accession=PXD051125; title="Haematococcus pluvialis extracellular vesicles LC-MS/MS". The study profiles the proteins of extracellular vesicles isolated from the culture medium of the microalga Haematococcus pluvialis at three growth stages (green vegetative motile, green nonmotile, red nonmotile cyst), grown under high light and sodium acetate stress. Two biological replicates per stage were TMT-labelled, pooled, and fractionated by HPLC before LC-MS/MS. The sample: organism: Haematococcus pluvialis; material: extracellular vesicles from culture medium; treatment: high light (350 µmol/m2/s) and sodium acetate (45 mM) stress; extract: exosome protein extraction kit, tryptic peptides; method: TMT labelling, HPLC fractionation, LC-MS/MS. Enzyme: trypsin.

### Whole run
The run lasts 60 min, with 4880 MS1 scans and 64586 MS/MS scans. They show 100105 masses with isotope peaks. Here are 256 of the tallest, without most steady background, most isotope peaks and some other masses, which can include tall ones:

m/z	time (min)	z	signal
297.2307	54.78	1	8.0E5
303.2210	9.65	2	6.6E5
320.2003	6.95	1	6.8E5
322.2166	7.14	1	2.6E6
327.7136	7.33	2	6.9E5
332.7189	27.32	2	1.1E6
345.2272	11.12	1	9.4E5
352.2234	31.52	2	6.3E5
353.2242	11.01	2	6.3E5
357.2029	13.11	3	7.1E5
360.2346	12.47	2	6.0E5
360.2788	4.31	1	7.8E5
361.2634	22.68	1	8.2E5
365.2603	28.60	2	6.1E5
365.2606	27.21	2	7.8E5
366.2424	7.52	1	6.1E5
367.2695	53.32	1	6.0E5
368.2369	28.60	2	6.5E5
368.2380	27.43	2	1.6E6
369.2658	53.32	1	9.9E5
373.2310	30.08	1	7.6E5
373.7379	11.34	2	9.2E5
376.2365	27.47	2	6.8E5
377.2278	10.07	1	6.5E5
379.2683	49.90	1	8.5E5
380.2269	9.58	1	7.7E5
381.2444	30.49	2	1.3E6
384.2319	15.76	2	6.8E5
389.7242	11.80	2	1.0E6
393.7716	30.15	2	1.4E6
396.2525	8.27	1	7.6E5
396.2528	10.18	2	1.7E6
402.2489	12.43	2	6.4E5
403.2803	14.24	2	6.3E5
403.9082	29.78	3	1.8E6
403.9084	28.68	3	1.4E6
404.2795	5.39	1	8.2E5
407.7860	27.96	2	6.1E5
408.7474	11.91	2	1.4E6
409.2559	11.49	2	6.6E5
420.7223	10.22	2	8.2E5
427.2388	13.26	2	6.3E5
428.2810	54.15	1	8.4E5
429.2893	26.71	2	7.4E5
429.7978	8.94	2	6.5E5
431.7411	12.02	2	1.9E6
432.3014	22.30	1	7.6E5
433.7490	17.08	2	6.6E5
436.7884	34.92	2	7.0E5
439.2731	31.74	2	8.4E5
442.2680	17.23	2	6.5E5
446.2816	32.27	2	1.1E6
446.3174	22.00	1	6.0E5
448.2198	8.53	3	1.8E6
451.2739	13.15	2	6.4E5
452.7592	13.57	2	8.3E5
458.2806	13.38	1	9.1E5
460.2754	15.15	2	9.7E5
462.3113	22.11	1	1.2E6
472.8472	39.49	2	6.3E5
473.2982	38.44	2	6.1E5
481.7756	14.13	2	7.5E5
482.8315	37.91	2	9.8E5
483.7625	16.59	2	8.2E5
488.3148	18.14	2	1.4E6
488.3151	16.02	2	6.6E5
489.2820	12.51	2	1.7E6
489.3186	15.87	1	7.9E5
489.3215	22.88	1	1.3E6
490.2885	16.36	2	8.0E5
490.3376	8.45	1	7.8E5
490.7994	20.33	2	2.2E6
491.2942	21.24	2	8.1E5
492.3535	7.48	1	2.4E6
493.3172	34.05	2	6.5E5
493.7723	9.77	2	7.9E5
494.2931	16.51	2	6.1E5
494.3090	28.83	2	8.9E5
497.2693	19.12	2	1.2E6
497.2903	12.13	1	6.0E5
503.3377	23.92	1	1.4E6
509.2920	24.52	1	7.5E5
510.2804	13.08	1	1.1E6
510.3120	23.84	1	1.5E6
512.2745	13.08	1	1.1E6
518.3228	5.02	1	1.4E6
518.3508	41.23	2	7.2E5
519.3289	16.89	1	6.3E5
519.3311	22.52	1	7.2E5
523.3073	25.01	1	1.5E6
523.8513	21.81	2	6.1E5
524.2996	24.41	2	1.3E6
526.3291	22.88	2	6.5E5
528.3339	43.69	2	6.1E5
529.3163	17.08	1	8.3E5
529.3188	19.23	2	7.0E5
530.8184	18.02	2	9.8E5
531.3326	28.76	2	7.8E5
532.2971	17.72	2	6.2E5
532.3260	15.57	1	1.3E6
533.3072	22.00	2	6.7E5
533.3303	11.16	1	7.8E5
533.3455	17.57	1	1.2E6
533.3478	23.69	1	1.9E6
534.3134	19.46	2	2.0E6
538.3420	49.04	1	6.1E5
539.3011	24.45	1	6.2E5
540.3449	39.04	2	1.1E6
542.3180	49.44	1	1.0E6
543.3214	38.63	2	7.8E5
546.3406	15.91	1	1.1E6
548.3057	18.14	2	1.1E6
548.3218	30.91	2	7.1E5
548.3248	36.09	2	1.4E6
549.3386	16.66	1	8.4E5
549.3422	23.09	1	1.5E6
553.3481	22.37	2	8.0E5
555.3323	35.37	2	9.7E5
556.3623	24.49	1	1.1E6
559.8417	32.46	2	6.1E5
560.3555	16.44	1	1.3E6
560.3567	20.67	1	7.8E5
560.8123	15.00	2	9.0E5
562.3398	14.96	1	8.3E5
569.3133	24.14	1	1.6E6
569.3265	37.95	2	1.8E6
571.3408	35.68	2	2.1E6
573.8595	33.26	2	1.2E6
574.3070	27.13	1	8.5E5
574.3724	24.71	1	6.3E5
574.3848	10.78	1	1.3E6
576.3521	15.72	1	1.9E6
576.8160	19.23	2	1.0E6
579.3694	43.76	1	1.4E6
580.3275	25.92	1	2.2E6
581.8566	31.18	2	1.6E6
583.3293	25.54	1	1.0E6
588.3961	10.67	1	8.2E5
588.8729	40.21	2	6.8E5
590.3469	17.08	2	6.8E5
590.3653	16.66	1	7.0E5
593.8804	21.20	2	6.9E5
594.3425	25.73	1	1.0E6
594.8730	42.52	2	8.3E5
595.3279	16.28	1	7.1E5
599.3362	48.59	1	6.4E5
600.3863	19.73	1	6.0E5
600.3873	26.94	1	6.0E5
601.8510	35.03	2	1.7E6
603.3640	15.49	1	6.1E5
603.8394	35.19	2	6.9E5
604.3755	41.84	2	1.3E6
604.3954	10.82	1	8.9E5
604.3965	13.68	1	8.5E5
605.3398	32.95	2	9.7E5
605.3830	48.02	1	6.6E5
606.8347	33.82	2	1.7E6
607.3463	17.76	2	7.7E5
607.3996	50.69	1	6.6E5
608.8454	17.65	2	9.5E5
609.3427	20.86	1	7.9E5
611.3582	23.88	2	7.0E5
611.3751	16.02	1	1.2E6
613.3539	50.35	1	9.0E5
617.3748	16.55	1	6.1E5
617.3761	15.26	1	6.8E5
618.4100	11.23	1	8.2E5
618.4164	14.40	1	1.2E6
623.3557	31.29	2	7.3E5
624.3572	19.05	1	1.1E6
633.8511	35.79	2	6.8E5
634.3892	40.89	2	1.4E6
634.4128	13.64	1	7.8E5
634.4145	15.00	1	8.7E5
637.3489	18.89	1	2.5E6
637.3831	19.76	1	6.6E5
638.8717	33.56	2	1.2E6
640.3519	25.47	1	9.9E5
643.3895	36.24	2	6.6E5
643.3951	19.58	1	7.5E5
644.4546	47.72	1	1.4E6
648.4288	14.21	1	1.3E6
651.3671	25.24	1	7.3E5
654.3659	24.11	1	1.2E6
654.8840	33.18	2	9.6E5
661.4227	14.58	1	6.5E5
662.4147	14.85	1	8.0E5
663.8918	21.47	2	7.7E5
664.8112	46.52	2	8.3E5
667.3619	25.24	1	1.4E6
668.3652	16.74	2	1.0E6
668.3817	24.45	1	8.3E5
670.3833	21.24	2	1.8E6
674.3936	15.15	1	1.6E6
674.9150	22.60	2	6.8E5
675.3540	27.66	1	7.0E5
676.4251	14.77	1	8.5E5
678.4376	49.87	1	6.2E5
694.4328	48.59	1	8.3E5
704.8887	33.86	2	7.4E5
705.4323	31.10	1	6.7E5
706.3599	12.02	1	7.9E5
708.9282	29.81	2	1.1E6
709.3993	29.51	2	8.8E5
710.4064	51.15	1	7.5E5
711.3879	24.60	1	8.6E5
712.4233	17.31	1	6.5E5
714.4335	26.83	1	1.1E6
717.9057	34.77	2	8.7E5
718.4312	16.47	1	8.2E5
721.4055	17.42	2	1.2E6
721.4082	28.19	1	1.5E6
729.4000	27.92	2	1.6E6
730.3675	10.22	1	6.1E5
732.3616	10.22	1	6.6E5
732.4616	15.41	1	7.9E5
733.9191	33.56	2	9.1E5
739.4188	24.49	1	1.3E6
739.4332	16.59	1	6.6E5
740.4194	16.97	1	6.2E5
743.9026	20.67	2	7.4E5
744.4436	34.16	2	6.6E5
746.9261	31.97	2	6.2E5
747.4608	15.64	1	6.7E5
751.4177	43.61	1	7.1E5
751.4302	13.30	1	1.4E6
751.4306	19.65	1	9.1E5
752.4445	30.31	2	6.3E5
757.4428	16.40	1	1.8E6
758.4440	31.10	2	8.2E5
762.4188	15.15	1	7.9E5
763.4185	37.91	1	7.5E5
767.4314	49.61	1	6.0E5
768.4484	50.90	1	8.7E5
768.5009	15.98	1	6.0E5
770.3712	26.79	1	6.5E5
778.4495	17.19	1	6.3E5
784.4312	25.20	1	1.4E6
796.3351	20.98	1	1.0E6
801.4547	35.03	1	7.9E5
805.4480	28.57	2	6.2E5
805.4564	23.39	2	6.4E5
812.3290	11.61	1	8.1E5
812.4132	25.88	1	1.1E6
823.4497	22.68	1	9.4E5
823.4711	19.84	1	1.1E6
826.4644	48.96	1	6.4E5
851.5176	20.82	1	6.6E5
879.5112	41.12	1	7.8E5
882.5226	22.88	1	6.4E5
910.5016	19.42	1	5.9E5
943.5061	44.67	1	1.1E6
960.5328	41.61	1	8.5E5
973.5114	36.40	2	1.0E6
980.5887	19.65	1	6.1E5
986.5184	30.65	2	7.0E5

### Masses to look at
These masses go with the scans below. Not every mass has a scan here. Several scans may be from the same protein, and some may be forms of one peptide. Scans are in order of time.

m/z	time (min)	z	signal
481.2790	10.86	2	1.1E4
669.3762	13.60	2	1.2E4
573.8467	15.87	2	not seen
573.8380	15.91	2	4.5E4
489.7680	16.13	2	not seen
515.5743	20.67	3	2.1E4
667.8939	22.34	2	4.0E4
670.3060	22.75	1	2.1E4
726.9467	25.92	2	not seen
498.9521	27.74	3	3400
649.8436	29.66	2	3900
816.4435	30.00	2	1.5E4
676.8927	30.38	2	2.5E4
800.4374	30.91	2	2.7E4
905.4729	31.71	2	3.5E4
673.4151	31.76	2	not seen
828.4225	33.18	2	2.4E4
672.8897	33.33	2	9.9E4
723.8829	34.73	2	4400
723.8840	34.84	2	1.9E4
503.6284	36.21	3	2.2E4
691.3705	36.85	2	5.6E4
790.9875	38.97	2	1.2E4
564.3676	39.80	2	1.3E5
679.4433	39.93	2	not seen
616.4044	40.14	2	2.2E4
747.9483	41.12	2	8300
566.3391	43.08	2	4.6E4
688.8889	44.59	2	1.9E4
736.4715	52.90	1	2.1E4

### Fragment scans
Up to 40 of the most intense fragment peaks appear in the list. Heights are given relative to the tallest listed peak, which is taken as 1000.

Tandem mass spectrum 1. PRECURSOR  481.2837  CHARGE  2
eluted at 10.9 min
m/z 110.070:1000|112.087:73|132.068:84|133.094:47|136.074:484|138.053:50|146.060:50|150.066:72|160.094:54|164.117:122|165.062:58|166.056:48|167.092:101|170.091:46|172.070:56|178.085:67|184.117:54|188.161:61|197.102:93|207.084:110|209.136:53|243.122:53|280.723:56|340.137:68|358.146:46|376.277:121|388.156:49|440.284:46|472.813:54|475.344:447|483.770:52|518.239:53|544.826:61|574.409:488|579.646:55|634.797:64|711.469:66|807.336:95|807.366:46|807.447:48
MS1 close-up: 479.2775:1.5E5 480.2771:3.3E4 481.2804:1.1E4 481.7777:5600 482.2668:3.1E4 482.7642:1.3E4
Top hit: unidentified

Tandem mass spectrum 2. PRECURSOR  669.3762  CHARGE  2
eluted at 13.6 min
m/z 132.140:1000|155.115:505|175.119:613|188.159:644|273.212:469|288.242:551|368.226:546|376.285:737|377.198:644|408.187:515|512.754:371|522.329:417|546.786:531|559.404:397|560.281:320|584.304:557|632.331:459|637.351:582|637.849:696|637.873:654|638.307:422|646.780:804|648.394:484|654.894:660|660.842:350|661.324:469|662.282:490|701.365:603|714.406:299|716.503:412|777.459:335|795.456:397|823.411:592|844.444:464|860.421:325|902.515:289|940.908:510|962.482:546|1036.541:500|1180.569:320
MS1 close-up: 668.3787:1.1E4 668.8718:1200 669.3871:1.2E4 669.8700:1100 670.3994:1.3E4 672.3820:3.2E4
Top hit: not identified

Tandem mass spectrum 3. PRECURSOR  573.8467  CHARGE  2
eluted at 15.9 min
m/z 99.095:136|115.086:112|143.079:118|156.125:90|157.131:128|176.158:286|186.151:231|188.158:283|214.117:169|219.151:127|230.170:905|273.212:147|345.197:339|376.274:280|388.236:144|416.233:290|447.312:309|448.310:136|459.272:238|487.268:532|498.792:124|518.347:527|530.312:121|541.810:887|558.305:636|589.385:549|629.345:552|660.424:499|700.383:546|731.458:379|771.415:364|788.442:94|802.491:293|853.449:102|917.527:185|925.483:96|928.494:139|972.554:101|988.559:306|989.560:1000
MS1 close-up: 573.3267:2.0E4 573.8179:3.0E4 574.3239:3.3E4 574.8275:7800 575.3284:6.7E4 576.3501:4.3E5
Top hit: (tmt)-DAAAAAAK(tmt) [99%]
Source protein: Uncharacterized protein (HaLaN_13098, A0A699Z500, Haematococcus lacustris)
Assigned peaks:
* 214.117 = internal AAA
* 230.170 = cleaved tag
* 345.197 = b1
* 376.274 = y1
* 388.236 = a2
* 416.233 = b2
* 447.312 = y2
* 459.272 = a3
* 487.268 = b3
* 518.347 = y3
* 530.312 = a4
* 558.305 = b4
* 589.385 = y4
* 629.345 = b5
* 660.424 = y5
* 700.383 = b6
* 731.458 = y6
* 771.415 = b7
* 802.491 = y7

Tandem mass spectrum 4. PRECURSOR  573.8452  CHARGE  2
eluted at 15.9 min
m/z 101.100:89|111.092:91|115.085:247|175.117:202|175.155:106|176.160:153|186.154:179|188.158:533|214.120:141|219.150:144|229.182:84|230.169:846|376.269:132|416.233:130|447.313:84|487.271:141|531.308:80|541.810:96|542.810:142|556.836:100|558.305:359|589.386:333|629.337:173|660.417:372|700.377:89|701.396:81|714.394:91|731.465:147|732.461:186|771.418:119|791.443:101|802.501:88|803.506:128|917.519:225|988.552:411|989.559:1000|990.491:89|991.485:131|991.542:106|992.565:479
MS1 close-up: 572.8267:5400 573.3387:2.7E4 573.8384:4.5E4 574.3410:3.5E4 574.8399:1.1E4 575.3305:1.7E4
The same precursor as scan 3 and at about the same time. The peaks in common include that scan's b6, b7, y1, y2, y4, y5, y6 and y7.
Top hit: (tmt)-DAAAAAAK(tmt) [98%]
Source protein: Uncharacterized protein (HaLaN_13098, A0A699Z500, Haematococcus lacustris)
Assigned peaks:
* 230.169 = cleaved tag
* 376.269 = y1
* 416.233 = b2
* 447.313 = y2
* 487.271 = b3
* 558.305 = b4
* 589.386 = y4
* 629.337 = b5
* 660.417 = y5
* 700.377 = b6
* 731.465 = y6
* 771.418 = b7
* 802.501 = y7

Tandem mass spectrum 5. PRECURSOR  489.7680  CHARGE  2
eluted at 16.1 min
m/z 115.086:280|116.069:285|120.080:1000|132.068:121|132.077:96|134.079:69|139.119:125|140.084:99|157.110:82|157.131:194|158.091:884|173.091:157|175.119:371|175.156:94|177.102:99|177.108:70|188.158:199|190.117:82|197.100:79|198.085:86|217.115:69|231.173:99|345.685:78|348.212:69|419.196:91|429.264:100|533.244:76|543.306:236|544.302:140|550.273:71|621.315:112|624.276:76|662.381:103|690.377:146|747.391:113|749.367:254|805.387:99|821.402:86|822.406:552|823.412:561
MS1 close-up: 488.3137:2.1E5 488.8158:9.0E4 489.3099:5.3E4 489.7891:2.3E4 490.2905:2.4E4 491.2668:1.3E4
Top hit: (tmt)-GAAGGFGGR [99%]
Source protein: Keratin, type II cytoskeletal 2 epidermal (KRT2, P35908, Homo sapiens) (or a close relative), a common contaminant
Assigned peaks:
* 120.080 = immonium F
* 157.110 = y1-H2O
* 158.091 = y1-NH3
* 175.119 = y1
* 419.196 = y4-NH3
* 429.264 = b3
* 533.244 = y6-NH3
* 543.306 = b5
* 550.273 = y6
* 621.315 = y7
* 662.381 = a6
* 690.377 = b6
* 747.391 = b7

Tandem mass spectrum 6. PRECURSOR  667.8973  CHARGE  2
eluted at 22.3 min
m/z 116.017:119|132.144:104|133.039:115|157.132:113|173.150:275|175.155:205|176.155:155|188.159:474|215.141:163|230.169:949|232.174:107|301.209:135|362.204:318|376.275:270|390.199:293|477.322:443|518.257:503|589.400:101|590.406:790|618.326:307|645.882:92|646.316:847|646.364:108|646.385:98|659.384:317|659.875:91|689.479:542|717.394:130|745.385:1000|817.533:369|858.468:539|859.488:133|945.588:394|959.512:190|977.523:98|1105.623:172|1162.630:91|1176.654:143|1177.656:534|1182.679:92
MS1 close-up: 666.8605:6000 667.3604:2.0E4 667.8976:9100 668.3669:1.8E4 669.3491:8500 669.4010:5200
Top hit: (tmt)-C(cam)QQVITK(tmt) [99%]
Source protein: Gamma-coat protein (HaLaN_05981, A0A699YK76, Haematococcus lacustris)
Assigned peaks:
* 230.169 = cleaved tag
* 362.204 = a1
* 376.275 = y1
* 390.199 = b1
* 477.322 = y2
* 518.257 = b2
* 590.406 = y3
* 618.326 = a3
* 646.316 = b3
* 659.384 = precursor-NH3^2
* 689.479 = y4
* 717.394 = a4
* 745.385 = b4
* 817.533 = y5
* 858.468 = b5
* 945.588 = y6
* 959.512 = b6

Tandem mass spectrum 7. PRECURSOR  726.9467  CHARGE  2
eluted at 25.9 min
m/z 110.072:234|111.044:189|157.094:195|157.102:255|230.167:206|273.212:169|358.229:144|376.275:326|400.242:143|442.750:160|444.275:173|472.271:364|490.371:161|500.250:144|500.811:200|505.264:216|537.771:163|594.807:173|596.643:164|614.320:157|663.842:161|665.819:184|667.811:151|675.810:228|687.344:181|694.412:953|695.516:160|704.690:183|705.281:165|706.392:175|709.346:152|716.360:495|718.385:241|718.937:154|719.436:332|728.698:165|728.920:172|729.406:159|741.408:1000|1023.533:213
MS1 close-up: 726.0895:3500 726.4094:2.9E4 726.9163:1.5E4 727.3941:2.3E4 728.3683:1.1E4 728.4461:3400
Top hit: (tmt)-NQPPVAGAIK(tmt) [55%]
Source protein: Dynein-1, subspecies f (HaLaN_00472, A0A699Y6Y4, Haematococcus lacustris), if the peptide is right
Assigned peaks:
* 376.275 = y1
* 444.275 = a2
* 472.271 = b2

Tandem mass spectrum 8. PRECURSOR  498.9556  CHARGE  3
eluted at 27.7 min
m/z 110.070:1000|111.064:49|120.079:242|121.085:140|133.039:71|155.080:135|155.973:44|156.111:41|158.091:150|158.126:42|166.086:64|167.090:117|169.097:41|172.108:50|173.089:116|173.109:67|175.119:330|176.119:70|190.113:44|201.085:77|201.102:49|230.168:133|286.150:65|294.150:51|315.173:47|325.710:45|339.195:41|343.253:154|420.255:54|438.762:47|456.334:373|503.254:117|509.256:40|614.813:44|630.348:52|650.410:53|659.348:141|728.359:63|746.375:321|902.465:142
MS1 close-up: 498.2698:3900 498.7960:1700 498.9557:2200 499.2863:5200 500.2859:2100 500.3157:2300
Top hit: (tmt)-ILHGVSGVAEAGR [99%]
Source protein: ABC transporter domain-containing protein (HaLaN_20901, A0A699ZX30, Haematococcus lacustris)
Assigned peaks:
* 110.070 = immonium H
* 158.091 = y1-NH3
* 173.089 = internal AE-CO
* 175.119 = y1
* 201.085 = internal AE
* 230.168 = cleaved tag
* 286.150 = y3-NH3
* 325.710 = b4^2
* 343.253 = b1
* 456.334 = b2
* 503.254 = y5
* 650.410 = b4
* 659.348 = y7
* 728.359 = y8-H2O
* 746.375 = y8
* 902.465 = y10

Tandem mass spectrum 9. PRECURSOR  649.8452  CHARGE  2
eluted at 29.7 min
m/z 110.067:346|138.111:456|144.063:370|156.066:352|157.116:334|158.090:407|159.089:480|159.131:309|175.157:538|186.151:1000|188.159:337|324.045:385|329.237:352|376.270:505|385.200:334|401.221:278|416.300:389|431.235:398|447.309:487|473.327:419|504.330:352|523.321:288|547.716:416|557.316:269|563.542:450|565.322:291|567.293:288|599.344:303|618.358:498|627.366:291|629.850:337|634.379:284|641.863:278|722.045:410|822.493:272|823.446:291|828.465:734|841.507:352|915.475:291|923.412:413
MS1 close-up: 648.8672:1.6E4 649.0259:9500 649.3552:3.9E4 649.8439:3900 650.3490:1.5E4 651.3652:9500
Top hit: unknown

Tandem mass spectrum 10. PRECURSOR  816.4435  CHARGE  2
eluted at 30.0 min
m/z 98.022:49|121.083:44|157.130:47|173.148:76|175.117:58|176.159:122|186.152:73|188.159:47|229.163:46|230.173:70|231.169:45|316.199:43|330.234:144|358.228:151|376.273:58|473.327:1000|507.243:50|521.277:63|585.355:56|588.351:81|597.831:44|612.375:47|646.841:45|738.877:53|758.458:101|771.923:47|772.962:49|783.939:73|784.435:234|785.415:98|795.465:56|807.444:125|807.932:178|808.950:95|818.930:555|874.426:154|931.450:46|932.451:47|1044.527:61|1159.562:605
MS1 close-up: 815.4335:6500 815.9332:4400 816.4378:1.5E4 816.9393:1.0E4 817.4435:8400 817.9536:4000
Top hit: (tmt)-QLNC(cam)EGLDPK(tmt) [99%]
Source protein: Uncharacterized protein (HaLaN_05236, A0A699YIH2, Haematococcus lacustris)
Assigned peaks:
* 330.234 = a1
* 358.228 = b1
* 376.273 = y1
* 473.327 = y2
* 585.355 = b3
* 588.351 = y3
* 758.458 = y5
* 807.444 = precursor-H2O^2
* 807.932 = precursor-NH3^2
* 874.426 = b5
* 931.450 = b6
* 932.451 = b6 13C
* 1044.527 = b7
* 1159.562 = b8

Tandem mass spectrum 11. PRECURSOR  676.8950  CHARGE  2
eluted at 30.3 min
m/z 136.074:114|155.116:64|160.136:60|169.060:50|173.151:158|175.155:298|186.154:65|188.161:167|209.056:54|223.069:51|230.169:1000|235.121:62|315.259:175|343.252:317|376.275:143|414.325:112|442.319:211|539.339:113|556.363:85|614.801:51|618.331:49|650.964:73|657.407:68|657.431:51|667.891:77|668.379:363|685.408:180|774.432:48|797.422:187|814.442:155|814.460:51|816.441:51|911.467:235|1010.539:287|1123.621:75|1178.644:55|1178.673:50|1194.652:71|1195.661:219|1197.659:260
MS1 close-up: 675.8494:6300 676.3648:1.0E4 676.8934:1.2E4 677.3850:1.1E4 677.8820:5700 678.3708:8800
Top hit: (tmt)-LVNEEYK(tmt) [99%]
Source protein: WD-40 repeat-containing protein MSI1 (HaLaN_17649, A0A699ZX37, Haematococcus lacustris)
Assigned peaks:
* 136.074 = immonium Y
* 230.169 = cleaved tag
* 315.259 = a1
* 343.252 = b1
* 376.275 = y1
* 414.325 = a2
* 442.319 = b2
* 539.339 = y2
* 556.363 = b3
* 657.407 = a4
* 667.891 = precursor-H2O^2
* 668.379 = y3
* 685.408 = b4
* 797.422 = y4
* 814.442 = b5
* 911.467 = y5
* 1010.539 = y6

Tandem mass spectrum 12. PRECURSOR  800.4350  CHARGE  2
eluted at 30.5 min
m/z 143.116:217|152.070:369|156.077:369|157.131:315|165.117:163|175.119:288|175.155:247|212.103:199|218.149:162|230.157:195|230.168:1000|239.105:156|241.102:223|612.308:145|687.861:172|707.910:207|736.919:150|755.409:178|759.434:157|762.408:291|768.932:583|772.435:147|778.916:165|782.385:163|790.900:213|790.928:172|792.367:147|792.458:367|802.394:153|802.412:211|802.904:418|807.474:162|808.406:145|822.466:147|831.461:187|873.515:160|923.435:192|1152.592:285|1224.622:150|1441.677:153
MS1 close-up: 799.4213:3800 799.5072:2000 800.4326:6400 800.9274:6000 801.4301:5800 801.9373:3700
Top hit: (tmt)-FASASDDSTIK(tmt) [90%]
Source protein: WD40-repeat-containing domain protein (HaLaN_29874, A0A6A0ADZ6, Haematococcus lacustris)
Assigned peaks:
* 230.168 = cleaved tag
* 612.308 = y10^2
* 792.458 = y5
* 808.406 = b6
* 923.435 = b7
* 1152.592 = y9

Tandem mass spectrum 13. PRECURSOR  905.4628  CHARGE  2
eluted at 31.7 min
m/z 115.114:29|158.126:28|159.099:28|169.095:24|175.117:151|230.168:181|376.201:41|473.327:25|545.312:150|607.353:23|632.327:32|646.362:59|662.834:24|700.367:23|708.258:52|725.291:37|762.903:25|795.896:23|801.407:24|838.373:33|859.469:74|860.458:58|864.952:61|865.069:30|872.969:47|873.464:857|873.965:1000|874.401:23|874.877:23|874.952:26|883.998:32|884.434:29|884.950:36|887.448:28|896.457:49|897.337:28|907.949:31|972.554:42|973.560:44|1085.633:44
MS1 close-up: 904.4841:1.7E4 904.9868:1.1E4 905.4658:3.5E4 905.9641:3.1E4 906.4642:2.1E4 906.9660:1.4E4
Top hit: (tmt)-VTDTNVILSM(ox)DNSR [99%]
Source protein: Keratin, type II cytoskeletal 2 epidermal (KRT2, P35908, Homo sapiens) (or a close relative), a common contaminant
Assigned peaks:
* 175.117 = y1
* 230.168 = cleaved tag
* 376.201 = y3
* 545.312 = b3
* 646.362 = b4
* 708.258 = y6-NH3
* 725.291 = y6
* 838.373 = y7
* 859.469 = b6
* 873.464 = precursor-CH4SO^2
* 873.965 = precursor-CH4SO^2 13C
* 896.457 = precursor-H2O^2
* 972.554 = b7
* 973.560 = b7 13C
* 1085.633 = b8

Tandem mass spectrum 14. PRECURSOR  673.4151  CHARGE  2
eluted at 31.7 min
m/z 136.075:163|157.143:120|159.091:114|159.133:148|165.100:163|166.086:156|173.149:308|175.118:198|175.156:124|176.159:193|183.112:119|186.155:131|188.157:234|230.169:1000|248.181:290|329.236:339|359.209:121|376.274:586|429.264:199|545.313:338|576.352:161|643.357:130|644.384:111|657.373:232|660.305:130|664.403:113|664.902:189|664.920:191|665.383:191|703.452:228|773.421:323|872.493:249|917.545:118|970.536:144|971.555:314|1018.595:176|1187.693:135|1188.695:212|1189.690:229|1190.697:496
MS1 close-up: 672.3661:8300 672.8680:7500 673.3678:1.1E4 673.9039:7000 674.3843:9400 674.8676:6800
Top hit: (tmt)-QAIDLAEK(tmt) [90%]
Source protein: Uncharacterized protein (HaLaN_05236, A0A699YIH2, Haematococcus lacustris)
Assigned peaks:
* 230.169 = cleaved tag
* 376.274 = y1
* 429.264 = b2
* 576.352 = y3
* 657.373 = b4
* 664.403 = precursor-H2O^2
* 917.545 = y6
* 970.536 = b7
* 971.555 = y7-NH3

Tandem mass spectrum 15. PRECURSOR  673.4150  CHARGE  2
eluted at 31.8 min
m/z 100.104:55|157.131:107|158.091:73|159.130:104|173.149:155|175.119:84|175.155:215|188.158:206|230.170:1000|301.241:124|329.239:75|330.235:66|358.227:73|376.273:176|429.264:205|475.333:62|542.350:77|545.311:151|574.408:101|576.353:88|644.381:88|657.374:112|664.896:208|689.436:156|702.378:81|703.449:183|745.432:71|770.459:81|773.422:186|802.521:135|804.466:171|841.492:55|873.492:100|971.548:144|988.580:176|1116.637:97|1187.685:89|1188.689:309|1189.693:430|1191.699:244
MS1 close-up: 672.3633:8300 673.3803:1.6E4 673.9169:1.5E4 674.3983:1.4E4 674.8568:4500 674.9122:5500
Same precursor as scan 14 and at about the same time. Shared peaks include that scan's b2, b4, y1 and y3.
Top hit: (tmt)-QAIDLAEK(tmt) [90%]
Source protein: Uncharacterized protein (HaLaN_05236, A0A699YIH2, Haematococcus lacustris)
Assigned peaks:
* 230.170 = cleaved tag
* 330.235 = a1
* 358.227 = b1
* 376.273 = y1
* 429.264 = b2
* 542.350 = b3
* 576.353 = y3
* 657.374 = b4
* 664.896 = precursor-NH3^2
* 689.436 = y4
* 770.459 = b5
* 804.466 = y5
* 841.492 = b6
* 971.548 = y7-NH3
* 988.580 = y7

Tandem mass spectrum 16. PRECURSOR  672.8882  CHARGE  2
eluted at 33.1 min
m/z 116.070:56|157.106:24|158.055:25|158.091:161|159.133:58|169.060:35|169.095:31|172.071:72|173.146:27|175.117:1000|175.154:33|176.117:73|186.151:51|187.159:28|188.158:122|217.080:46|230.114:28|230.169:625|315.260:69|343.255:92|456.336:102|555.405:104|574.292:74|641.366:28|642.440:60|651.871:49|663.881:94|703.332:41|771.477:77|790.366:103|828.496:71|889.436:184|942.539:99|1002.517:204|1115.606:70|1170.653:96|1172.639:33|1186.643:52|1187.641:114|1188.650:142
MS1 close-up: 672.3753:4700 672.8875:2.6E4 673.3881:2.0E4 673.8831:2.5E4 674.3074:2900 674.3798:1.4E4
Top hit: (tmt)-IIVSEGNLDR [99%]
Source protein: Uric acid-xanthine permease (HaLaN_27338, A0A6A0A800, Haematococcus lacustris)
Assigned peaks:
* 157.106 = y1-H2O
* 158.091 = y1-NH3
* 172.071 = internal GN
* 175.117 = y1
* 217.080 = internal SE
* 230.169 = cleaved tag
* 315.260 = a1
* 343.255 = b1
* 456.336 = b2
* 555.405 = b3
* 574.292 = y5
* 642.440 = b4
* 663.881 = precursor-H2O^2
* 703.332 = y6
* 771.477 = b5
* 790.366 = y7
* 828.496 = b6
* 889.436 = y8
* 942.539 = b7
* 1002.517 = y9
* 1170.653 = b9

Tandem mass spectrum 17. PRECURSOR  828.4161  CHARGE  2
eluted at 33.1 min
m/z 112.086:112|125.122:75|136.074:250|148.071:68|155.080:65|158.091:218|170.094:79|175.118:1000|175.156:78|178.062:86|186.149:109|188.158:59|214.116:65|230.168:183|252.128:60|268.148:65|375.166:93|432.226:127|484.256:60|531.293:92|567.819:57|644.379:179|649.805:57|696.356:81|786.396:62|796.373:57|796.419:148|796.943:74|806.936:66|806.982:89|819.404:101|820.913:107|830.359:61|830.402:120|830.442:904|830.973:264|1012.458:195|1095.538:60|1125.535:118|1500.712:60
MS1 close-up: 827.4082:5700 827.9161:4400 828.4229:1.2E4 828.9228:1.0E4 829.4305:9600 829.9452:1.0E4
Top hit: (tmt)-SDVLYC(cam)QVTADR [90%]
Source protein: Uncharacterized protein (HaLaN_25622, A0A6A0A2T9, Haematococcus lacustris)
Assigned peaks:
* 112.086 = immonium R-NH3
* 136.074 = immonium Y
* 158.091 = y1-NH3
* 175.118 = y1
* 230.168 = cleaved tag
* 432.226 = b2
* 531.293 = b3
* 644.379 = b4
* 819.404 = precursor-H2O^2
* 1012.458 = y8
* 1095.538 = b7
* 1125.535 = y9

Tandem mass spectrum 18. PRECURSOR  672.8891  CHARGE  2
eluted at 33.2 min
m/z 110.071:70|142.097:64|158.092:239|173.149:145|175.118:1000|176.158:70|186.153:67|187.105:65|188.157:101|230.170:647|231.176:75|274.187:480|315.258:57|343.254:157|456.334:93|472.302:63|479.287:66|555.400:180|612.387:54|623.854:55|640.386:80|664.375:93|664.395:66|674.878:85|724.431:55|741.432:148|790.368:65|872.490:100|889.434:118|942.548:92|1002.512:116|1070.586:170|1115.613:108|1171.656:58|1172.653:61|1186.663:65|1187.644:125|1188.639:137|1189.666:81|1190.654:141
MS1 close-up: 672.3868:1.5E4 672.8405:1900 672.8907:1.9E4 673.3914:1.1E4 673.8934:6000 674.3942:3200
Same precursor as scan 16 and at about the same time. Recurring here: scan 16's b1, b2, b3, b7, y1, y7, y8 and y9.
Top hit: (tmt)-IIVSEGNLDR [98%]
Source protein: Uric acid-xanthine permease (HaLaN_27338, A0A6A0A800, Haematococcus lacustris)
Assigned peaks:
* 158.092 = y1-NH3
* 175.118 = y1
* 230.170 = cleaved tag
* 315.258 = a1
* 343.254 = b1
* 456.334 = b2
* 555.400 = b3
* 664.375 = precursor-NH3^2
* 790.368 = y7
* 889.434 = y8
* 942.548 = b7
* 1002.512 = y9

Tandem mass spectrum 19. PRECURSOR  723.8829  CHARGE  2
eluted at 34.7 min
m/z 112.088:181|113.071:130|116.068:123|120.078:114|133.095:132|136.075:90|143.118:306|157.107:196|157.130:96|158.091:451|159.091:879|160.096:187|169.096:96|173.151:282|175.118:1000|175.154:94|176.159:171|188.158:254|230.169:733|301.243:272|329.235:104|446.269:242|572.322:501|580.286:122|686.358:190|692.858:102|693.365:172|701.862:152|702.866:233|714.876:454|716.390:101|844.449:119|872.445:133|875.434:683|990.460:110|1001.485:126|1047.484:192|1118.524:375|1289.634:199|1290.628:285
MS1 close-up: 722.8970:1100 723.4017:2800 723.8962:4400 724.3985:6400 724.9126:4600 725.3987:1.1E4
Top hit: (tmt)-VAGDGGWETGLR [99%]
Source protein: Aamy domain-containing protein (HaLaN_17029, A0A699ZDS6, Haematococcus lacustris)
Assigned peaks:
* 112.088 = immonium R-NH3
* 157.107 = y1-H2O
* 158.091 = y1-NH3
* 159.091 = immonium W
* 175.118 = y1
* 230.169 = cleaved tag
* 301.243 = a1
* 329.235 = b1
* 446.269 = y4
* 572.322 = b4
* 686.358 = b6
* 714.876 = precursor-H2O^2
* 844.449 = a7
* 872.445 = b7
* 875.434 = y8
* 990.460 = y9
* 1001.485 = b8
* 1047.484 = y10
* 1118.524 = y11

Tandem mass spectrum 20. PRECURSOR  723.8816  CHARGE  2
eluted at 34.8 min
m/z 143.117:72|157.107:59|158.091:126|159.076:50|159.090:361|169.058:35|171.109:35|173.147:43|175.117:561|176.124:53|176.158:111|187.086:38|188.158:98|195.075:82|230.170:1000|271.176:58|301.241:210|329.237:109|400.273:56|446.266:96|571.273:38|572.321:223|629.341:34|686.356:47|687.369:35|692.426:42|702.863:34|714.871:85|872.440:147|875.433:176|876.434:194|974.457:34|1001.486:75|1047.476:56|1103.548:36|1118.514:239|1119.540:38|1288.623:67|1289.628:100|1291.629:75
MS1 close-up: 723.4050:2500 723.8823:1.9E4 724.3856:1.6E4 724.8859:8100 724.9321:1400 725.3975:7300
The same precursor as scan 19 and at about the same time. The peaks in common include scan 19's b6, b7, b8, y1, y4, y8, y10 and y11.
Top hit: (tmt)-VAGDGGWETGLR [99%]
Source protein: Aamy domain-containing protein (HaLaN_17029, A0A699ZDS6, Haematococcus lacustris)
Assigned peaks:
* 157.107 = y1-H2O
* 158.091 = y1-NH3
* 159.076 = internal TG
* 159.090 = immonium W
* 175.117 = y1
* 230.170 = cleaved tag
* 271.176 = y2-NH3
* 301.241 = a1
* 329.237 = b1
* 400.273 = b2
* 446.266 = y4
* 572.321 = b4
* 629.341 = b5
* 686.356 = b6
* 714.871 = precursor-H2O^2
* 872.440 = b7
* 875.433 = y8
* 876.434 = y8 13C
* 1001.486 = b8
* 1047.476 = y10
* 1118.514 = y11

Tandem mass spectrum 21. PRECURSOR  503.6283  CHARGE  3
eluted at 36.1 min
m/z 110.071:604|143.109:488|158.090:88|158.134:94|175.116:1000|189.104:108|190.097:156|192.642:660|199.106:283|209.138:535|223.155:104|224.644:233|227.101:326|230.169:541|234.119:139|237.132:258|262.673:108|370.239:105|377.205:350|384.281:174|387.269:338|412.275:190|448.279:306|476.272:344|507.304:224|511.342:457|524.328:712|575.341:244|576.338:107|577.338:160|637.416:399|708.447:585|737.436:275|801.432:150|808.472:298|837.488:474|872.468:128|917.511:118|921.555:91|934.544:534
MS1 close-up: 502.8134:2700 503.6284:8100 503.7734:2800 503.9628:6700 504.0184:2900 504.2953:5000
Top hit: (tmt)-M(ox)VVPEALHVLR [99%]
Source protein: 60S ribosomal protein L13a (HaLaN_18510, A0A699ZEW3, Haematococcus lacustris)
Assigned peaks:
* 110.071 = immonium H
* 158.090 = y1-NH3
* 175.116 = y1
* 199.106 = internal PE-CO
* 209.138 = internal HV-CO
* 227.101 = internal PE
* 230.169 = cleaved tag
* 237.132 = internal HV
* 262.673 = y4^2
* 370.239 = y3-NH3
* 377.205 = b1
* 387.269 = y3
* 412.275 = b2-CH4SO
* 448.279 = a2
* 476.272 = b2
* 507.304 = y4-NH3
* 511.342 = b3-CH4SO
* 524.328 = y4
* 575.341 = b3
* 637.416 = y5
* 708.447 = y6
* 737.436 = b5-CH4SO
* 801.432 = b5
* 808.472 = b6-CH4SO
* 837.488 = y7
* 872.468 = b6
* 917.511 = y8-NH3
* 921.555 = b7-CH4SO
* 934.544 = y8

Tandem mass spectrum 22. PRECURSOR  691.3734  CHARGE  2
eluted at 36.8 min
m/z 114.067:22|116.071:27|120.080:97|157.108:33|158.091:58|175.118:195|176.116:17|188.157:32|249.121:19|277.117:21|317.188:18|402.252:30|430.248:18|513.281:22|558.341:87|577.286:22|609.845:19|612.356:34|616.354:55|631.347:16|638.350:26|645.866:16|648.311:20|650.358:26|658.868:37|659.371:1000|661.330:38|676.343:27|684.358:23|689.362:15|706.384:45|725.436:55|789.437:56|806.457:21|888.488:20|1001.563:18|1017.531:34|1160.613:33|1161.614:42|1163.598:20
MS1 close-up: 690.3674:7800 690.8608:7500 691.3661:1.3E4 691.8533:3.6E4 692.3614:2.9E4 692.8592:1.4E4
Top hit: (tmt)-AEM(ox)VIFEAAR [99%]
Source protein: Gamma-coat protein (HaLaN_05981, A0A699YK76, Haematococcus lacustris)
Assigned peaks:
* 120.080 = immonium F
* 157.108 = y1-H2O
* 158.091 = y1-NH3
* 175.118 = y1
* 317.188 = y3
* 402.252 = a2
* 430.248 = b2
* 513.281 = b3-CH4SO
* 577.286 = b3
* 612.356 = b4-CH4SO
* 659.371 = precursor-CH4SO^2
* 676.343 = b4
* 689.362 = y6-NH3
* 706.384 = y6
* 725.436 = b5-CH4SO
* 789.437 = b5
* 888.488 = y8-CH4SO
* 1017.531 = y9-CH4SO

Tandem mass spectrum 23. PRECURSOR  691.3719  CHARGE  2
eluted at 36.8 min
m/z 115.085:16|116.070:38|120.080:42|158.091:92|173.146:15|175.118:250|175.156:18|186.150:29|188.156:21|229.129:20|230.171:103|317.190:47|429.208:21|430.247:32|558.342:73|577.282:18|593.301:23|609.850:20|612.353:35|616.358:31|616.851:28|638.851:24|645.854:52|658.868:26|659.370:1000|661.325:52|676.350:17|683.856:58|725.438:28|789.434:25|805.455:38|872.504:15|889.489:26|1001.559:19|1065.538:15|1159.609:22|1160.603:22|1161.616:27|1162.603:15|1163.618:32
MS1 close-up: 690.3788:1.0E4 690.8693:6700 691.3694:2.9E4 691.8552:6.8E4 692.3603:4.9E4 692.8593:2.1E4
The same precursor as scan 22 and at about the same time. Recurring here: that scan's b2, b3, b4, b5, y1 and y3.
Top hit: (tmt)-AEM(ox)VIFEAAR [99%]
Source protein: Gamma-coat protein (HaLaN_05981, A0A699YK76, Haematococcus lacustris)
Assigned peaks:
* 120.080 = immonium F
* 158.091 = y1-NH3
* 175.118 = y1
* 229.129 = y2-NH3
* 230.171 = cleaved tag
* 317.190 = y3
* 429.208 = y4-NH3
* 430.247 = b2
* 577.282 = b3
* 593.301 = y5
* 612.353 = b4-CH4SO
* 659.370 = precursor-CH4SO^2
* 676.350 = b4
* 725.438 = b5-CH4SO
* 789.434 = b5
* 805.455 = y7
* 872.504 = b6-CH4SO
* 1065.538 = b7

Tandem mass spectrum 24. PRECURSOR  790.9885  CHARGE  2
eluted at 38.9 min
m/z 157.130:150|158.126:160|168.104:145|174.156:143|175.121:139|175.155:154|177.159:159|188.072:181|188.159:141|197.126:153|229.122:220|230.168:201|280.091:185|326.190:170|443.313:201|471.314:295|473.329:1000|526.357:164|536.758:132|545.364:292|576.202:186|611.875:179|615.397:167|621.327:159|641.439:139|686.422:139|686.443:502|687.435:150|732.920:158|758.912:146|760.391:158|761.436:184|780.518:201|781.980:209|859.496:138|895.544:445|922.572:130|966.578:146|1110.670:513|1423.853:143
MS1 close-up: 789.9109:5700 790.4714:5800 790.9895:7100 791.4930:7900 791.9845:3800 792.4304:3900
Top hit: (tmt)-LQPVLDAAAPK(tmt) [99%]
Source protein: SCP2 domain-containing protein (HaLaN_06476, A0A699YP16, Haematococcus lacustris)
Assigned peaks:
* 197.126 = internal PV
* 443.313 = a2
* 471.314 = b2
* 473.329 = y2
* 526.357 = y3-H2O
* 615.397 = y4
* 686.443 = y5
* 780.518 = b5
* 781.980 = precursor-H2O^2
* 895.544 = b6
* 966.578 = b7
* 1110.670 = y9

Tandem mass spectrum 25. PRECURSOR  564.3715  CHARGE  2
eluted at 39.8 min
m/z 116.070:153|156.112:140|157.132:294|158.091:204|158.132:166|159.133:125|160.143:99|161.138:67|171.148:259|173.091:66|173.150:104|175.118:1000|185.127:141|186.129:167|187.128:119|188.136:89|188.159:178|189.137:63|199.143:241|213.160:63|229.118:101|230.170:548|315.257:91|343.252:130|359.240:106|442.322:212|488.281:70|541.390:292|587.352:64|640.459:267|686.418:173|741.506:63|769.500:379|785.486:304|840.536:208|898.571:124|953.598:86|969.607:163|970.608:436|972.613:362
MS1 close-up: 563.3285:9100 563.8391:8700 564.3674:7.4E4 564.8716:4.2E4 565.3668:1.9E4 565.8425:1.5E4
Top hit: (tmt)-IVVVEAIR [99%]
Source protein: Gamma-coat protein (HaLaN_05981, A0A699YK76, Haematococcus lacustris)
Assigned peaks:
* 157.132 = internal AI-CO
* 158.091 = y1-NH3
* 171.148 = internal VV-CO
* 175.118 = y1
* 185.127 = internal AI
* 199.143 = internal VV
* 229.118 = internal VE
* 230.170 = cleaved tag
* 315.257 = a1
* 343.252 = b1
* 359.240 = y3
* 442.322 = b2
* 488.281 = y4
* 541.390 = b3
* 587.352 = y5
* 640.459 = b4
* 686.418 = y6
* 741.506 = a5
* 769.500 = b5
* 785.486 = y7
* 840.536 = b6

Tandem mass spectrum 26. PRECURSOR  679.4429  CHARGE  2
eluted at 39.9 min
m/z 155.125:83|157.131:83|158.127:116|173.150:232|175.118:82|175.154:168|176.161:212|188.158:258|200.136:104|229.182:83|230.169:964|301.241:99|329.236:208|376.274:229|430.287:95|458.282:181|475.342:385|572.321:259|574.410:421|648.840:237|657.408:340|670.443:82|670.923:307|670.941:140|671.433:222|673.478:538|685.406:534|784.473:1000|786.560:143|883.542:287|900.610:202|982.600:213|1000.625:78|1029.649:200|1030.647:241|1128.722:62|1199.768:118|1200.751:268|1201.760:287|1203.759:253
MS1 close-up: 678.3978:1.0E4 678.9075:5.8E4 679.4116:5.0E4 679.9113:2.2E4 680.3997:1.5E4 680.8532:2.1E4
Top hit: (tmt)-VENLVVVK(tmt) [99%]
Source protein: Peptidase_M24_C domain-containing protein (HaLaN_15939, A0A699ZSY1, Haematococcus lacustris)
Assigned peaks:
* 230.169 = cleaved tag
* 301.241 = a1
* 329.236 = b1
* 376.274 = y1
* 430.287 = a2
* 458.282 = b2
* 475.342 = y2
* 572.321 = b3
* 574.410 = y3
* 657.408 = a4
* 670.443 = precursor-H2O^2
* 670.923 = precursor-NH3^2
* 673.478 = y4
* 685.406 = b4
* 784.473 = b5
* 786.560 = y5
* 883.542 = b6
* 900.610 = y6
* 982.600 = b7
* 1029.649 = y7
* 1030.647 = y7 13C

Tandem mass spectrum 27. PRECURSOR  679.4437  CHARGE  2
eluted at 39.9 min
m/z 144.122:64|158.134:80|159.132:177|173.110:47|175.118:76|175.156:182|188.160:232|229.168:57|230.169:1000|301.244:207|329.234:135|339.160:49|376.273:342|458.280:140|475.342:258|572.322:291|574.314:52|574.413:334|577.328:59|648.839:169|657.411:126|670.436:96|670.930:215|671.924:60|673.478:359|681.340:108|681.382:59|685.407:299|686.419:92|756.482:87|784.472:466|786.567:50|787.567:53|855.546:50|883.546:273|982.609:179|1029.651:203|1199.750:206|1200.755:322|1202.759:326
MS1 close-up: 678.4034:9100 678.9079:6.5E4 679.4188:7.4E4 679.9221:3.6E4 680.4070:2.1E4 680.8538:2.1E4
Same precursor as scan 26 and at about the same time. Recurring here: that scan's b6, b7, y1, y2, y3, y4, y5 and y7.
Top hit: (tmt)-VENLVVVK(tmt) [99%]
Source protein: Peptidase_M24_C domain-containing protein (HaLaN_15939, A0A699ZSY1, Haematococcus lacustris)
Assigned peaks:
* 230.169 = cleaved tag
* 301.244 = a1
* 329.234 = b1
* 376.273 = y1
* 458.280 = b2
* 475.342 = y2
* 572.322 = b3
* 574.413 = y3
* 657.411 = a4
* 670.436 = precursor-H2O^2
* 670.930 = precursor-NH3^2
* 673.478 = y4
* 685.407 = b4
* 756.482 = a5
* 784.472 = b5
* 786.567 = y5
* 855.546 = a6
* 883.546 = b6
* 982.609 = b7
* 1029.651 = y7

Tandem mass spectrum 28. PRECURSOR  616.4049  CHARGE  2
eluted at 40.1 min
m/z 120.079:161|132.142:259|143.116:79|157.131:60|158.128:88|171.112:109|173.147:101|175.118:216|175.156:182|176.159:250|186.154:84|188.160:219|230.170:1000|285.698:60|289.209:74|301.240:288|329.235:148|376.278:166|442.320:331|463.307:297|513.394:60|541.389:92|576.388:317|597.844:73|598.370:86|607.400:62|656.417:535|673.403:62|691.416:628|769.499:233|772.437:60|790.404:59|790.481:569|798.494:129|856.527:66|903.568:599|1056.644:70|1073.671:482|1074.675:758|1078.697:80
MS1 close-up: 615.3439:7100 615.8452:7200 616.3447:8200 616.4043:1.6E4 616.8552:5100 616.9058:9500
Top hit: (tmt)-VLVDISK(tmt) [99%]
Source protein: T-complex 1 subunit beta (HaLaN_03911, A0A699Z0J4, Haematococcus lacustris)
Assigned peaks:
* 230.170 = cleaved tag
* 301.240 = a1
* 329.235 = b1
* 376.278 = y1
* 442.320 = b2
* 463.307 = y2
* 513.394 = a3
* 541.389 = b3
* 576.388 = y3
* 607.400 = precursor-H2O^2
* 656.417 = b4
* 673.403 = y4-H2O
* 691.416 = y4
* 769.499 = b5
* 790.481 = y5
* 856.527 = b6
* 903.568 = y6

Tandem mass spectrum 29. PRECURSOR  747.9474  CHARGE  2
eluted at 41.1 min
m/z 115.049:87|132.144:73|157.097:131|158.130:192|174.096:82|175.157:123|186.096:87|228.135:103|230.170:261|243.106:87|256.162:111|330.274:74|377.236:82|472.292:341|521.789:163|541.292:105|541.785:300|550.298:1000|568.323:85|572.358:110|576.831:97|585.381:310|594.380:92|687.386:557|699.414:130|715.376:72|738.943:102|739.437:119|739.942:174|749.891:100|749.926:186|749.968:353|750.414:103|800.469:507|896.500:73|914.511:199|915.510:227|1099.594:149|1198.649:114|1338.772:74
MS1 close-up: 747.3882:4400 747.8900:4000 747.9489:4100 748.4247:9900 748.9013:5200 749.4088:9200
Top hit: (tmt)-ELINTTAFK(tmt) [98%]
Source protein: Nucleotide-diphospho-sugar transferase domain-containing protein (HaLaN_14917, A0A699ZQG9, Haematococcus lacustris)
Assigned peaks:
* 230.170 = cleaved tag
* 472.292 = b2
* 585.381 = b3
* 594.380 = y3
* 699.414 = b4
* 738.943 = precursor-H2O^2
* 739.437 = precursor-NH3^2
* 739.942 = precursor-NH3^2 13C
* 800.469 = b5

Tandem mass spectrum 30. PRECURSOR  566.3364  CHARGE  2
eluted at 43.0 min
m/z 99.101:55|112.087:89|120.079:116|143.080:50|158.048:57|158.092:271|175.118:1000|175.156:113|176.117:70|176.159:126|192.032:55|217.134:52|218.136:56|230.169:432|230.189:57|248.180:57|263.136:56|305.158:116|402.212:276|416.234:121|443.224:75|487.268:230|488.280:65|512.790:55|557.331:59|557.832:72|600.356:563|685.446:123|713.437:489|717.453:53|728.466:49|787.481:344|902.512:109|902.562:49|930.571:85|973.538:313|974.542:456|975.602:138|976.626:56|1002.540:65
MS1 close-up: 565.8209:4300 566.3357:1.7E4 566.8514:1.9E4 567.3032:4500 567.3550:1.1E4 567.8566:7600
Top hit: (tmt)-DAALLIMR [98%]
Source protein: Uncharacterized protein (HaLaN_25862, A0A699ZX65, Haematococcus lacustris)
Assigned peaks:
* 112.087 = immonium R-NH3
* 143.080 = internal AA
* 158.092 = y1-NH3
* 175.118 = y1
* 230.169 = cleaved tag
* 402.212 = y3-NH3
* 416.234 = b2
* 487.268 = b3
* 557.331 = precursor-H2O^2
* 557.832 = precursor-NH3^2
* 600.356 = b4
* 685.446 = a5
* 713.437 = b5
* 787.481 = y7

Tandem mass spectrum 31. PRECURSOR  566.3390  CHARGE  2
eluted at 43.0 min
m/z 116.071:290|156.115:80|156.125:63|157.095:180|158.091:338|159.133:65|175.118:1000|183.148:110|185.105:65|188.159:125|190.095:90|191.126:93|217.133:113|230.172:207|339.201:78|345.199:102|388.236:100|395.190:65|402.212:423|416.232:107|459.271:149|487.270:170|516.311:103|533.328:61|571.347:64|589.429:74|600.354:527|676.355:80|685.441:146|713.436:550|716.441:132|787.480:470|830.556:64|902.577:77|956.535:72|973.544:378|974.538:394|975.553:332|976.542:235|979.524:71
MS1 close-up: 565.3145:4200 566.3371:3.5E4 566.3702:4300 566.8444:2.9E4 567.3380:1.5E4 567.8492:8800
The same precursor as scan 30 and at about the same time. Recurring here: scan 30's b2, b3, b4, b5, y1 and y7.
Top hit: (tmt)-DAALLIMR [99%]
Source protein: Uncharacterized protein (HaLaN_25862, A0A699ZX65, Haematococcus lacustris)
Assigned peaks:
* 158.091 = y1-NH3
* 175.118 = y1
* 345.199 = b1
* 388.236 = a2
* 402.212 = y3-NH3
* 416.232 = b2
* 459.271 = a3
* 487.270 = b3
* 600.354 = b4
* 685.441 = a5
* 713.436 = b5
* 716.441 = y6
* 787.480 = y7

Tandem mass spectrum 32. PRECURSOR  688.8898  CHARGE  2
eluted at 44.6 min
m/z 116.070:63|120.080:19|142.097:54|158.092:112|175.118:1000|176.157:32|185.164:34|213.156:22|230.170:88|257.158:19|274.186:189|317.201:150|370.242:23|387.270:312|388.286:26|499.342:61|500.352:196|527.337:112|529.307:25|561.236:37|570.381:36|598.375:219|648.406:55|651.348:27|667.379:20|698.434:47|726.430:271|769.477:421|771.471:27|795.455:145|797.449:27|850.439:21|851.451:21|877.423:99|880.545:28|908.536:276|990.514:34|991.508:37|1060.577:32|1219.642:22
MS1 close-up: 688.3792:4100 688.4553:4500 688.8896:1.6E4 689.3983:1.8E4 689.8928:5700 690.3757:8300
Top hit: (tmt)-SPLAQC(triox)LLVR [90%]
Source protein: Gamma-coat protein (HaLaN_05981, A0A699YK76, Haematococcus lacustris)
Assigned peaks:
* 158.092 = y1-NH3
* 175.118 = y1
* 230.170 = cleaved tag
* 257.158 = y2-NH3
* 274.186 = y2
* 317.201 = b1
* 370.242 = y3-NH3
* 387.270 = y3
* 499.342 = a3
* 500.352 = y4
* 527.337 = b3
* 561.236 = internal PLAQC(triox)
* 570.381 = a4
* 598.375 = b4
* 651.348 = y5
* 698.434 = a5
* 726.430 = b5
* 850.439 = y7
* 877.423 = b6
* 990.514 = b7
* 991.508 = b7 13C
* 1060.577 = y9

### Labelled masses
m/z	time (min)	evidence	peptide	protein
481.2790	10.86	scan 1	unlabelled	-
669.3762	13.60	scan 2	unlabelled	-
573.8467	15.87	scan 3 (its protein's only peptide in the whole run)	(tmt)-DAAAAAAK(tmt)	Uncharacterized protein (A0A699Z500) (rests on one peptide)
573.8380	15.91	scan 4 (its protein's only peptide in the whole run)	(tmt)-DAAAAAAK(tmt)	Uncharacterized protein (A0A699Z500) (rests on one peptide)
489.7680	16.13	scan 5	(tmt)-GAAGGFGGR	KRT2 of Homo sapiens (or a close relative), a contaminant
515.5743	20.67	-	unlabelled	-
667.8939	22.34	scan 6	(tmt)-C(cam)QQVITK(tmt)	Gamma-coat protein (A0A699YK76)
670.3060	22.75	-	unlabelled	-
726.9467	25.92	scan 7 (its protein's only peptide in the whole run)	(tmt)-NQPPVAGAIK(tmt) (uncertain)	Dynein-1, subspecies f (A0A699Y6Y4), if the peptide is right (rests on one peptide)
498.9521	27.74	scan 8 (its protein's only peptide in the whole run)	(tmt)-ILHGVSGVAEAGR	ABC transporter domain-containing protein (A0A699ZX30) (rests on one peptide)
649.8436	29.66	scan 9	unlabelled	-
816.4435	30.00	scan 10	(tmt)-QLNC(cam)EGLDPK(tmt)	Uncharacterized protein (A0A699YIH2)
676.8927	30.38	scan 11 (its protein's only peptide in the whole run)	(tmt)-LVNEEYK(tmt)	WD-40 repeat-containing protein MSI1 (A0A699ZX37) (rests on one peptide)
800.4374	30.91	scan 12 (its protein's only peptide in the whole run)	(tmt)-FASASDDSTIK(tmt)	WD40-repeat-containing domain protein (A0A6A0ADZ6) (rests on one peptide)
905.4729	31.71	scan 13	(tmt)-VTDTNVILSM(ox)DNSR	KRT2 of Homo sapiens (or a close relative), a contaminant
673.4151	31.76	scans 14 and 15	(tmt)-QAIDLAEK(tmt)	Uncharacterized protein (A0A699YIH2)
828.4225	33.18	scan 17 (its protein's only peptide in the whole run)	(tmt)-SDVLYC(cam)QVTADR	Uncharacterized protein (A0A6A0A2T9) (rests on one peptide)
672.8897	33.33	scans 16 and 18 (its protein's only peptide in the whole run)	(tmt)-IIVSEGNLDR	Uric acid-xanthine permease (A0A6A0A800) (rests on one peptide)
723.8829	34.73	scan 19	(tmt)-VAGDGGWETGLR	Aamy domain-containing protein (A0A699ZDS6)
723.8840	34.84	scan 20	(tmt)-VAGDGGWETGLR	Aamy domain-containing protein (A0A699ZDS6)
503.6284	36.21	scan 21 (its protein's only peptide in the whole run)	(tmt)-M(ox)VVPEALHVLR	60S ribosomal protein L13a (A0A699ZEW3) (rests on one peptide)
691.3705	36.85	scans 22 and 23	(tmt)-AEM(ox)VIFEAAR	Gamma-coat protein (A0A699YK76)
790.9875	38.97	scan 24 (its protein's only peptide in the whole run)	(tmt)-LQPVLDAAAPK(tmt)	SCP2 domain-containing protein (A0A699YP16) (rests on one peptide)
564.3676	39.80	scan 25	(tmt)-IVVVEAIR	Gamma-coat protein (A0A699YK76)
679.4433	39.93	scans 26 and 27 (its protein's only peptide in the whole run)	(tmt)-VENLVVVK(tmt)	Peptidase_M24_C domain-containing protein (A0A699ZSY1) (rests on one peptide)
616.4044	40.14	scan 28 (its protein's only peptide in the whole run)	(tmt)-VLVDISK(tmt)	T-complex 1 subunit beta (A0A699Z0J4) (rests on one peptide)
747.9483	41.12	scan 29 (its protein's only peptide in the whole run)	(tmt)-ELINTTAFK(tmt)	Nucleotide-diphospho-sugar transferase domain-containing protein (A0A699ZQG9) (rests on one peptide)
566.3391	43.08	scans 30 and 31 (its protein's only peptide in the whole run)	(tmt)-DAALLIMR	Uncharacterized protein (A0A699ZX65) (rests on one peptide)
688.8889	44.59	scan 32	(tmt)-SPLAQC(triox)LLVR	Gamma-coat protein (A0A699YK76)
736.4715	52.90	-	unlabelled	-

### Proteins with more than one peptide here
- Scans 5 and 13: 2 peptides of Keratin, type II cytoskeletal 2 epidermal (KRT2, P35908, Homo sapiens), a common contaminant. These scans cover residues 84-92 and 328-341 of its 639 residues.
- Scans 6, 22, 23, 25 and 32: 4 peptides of Gamma-coat protein (HaLaN_05981, A0A699YK76, Haematococcus lacustris). These scans cover residues 30-36, 211-220, 279-288 and 393-400 of its 1012 residues.
- Scans 10, 14 and 15: 2 peptides of Uncharacterized protein (HaLaN_05236, A0A699YIH2, Haematococcus lacustris). These scans cover residues 221-228 and 234-243 of its 362 residues.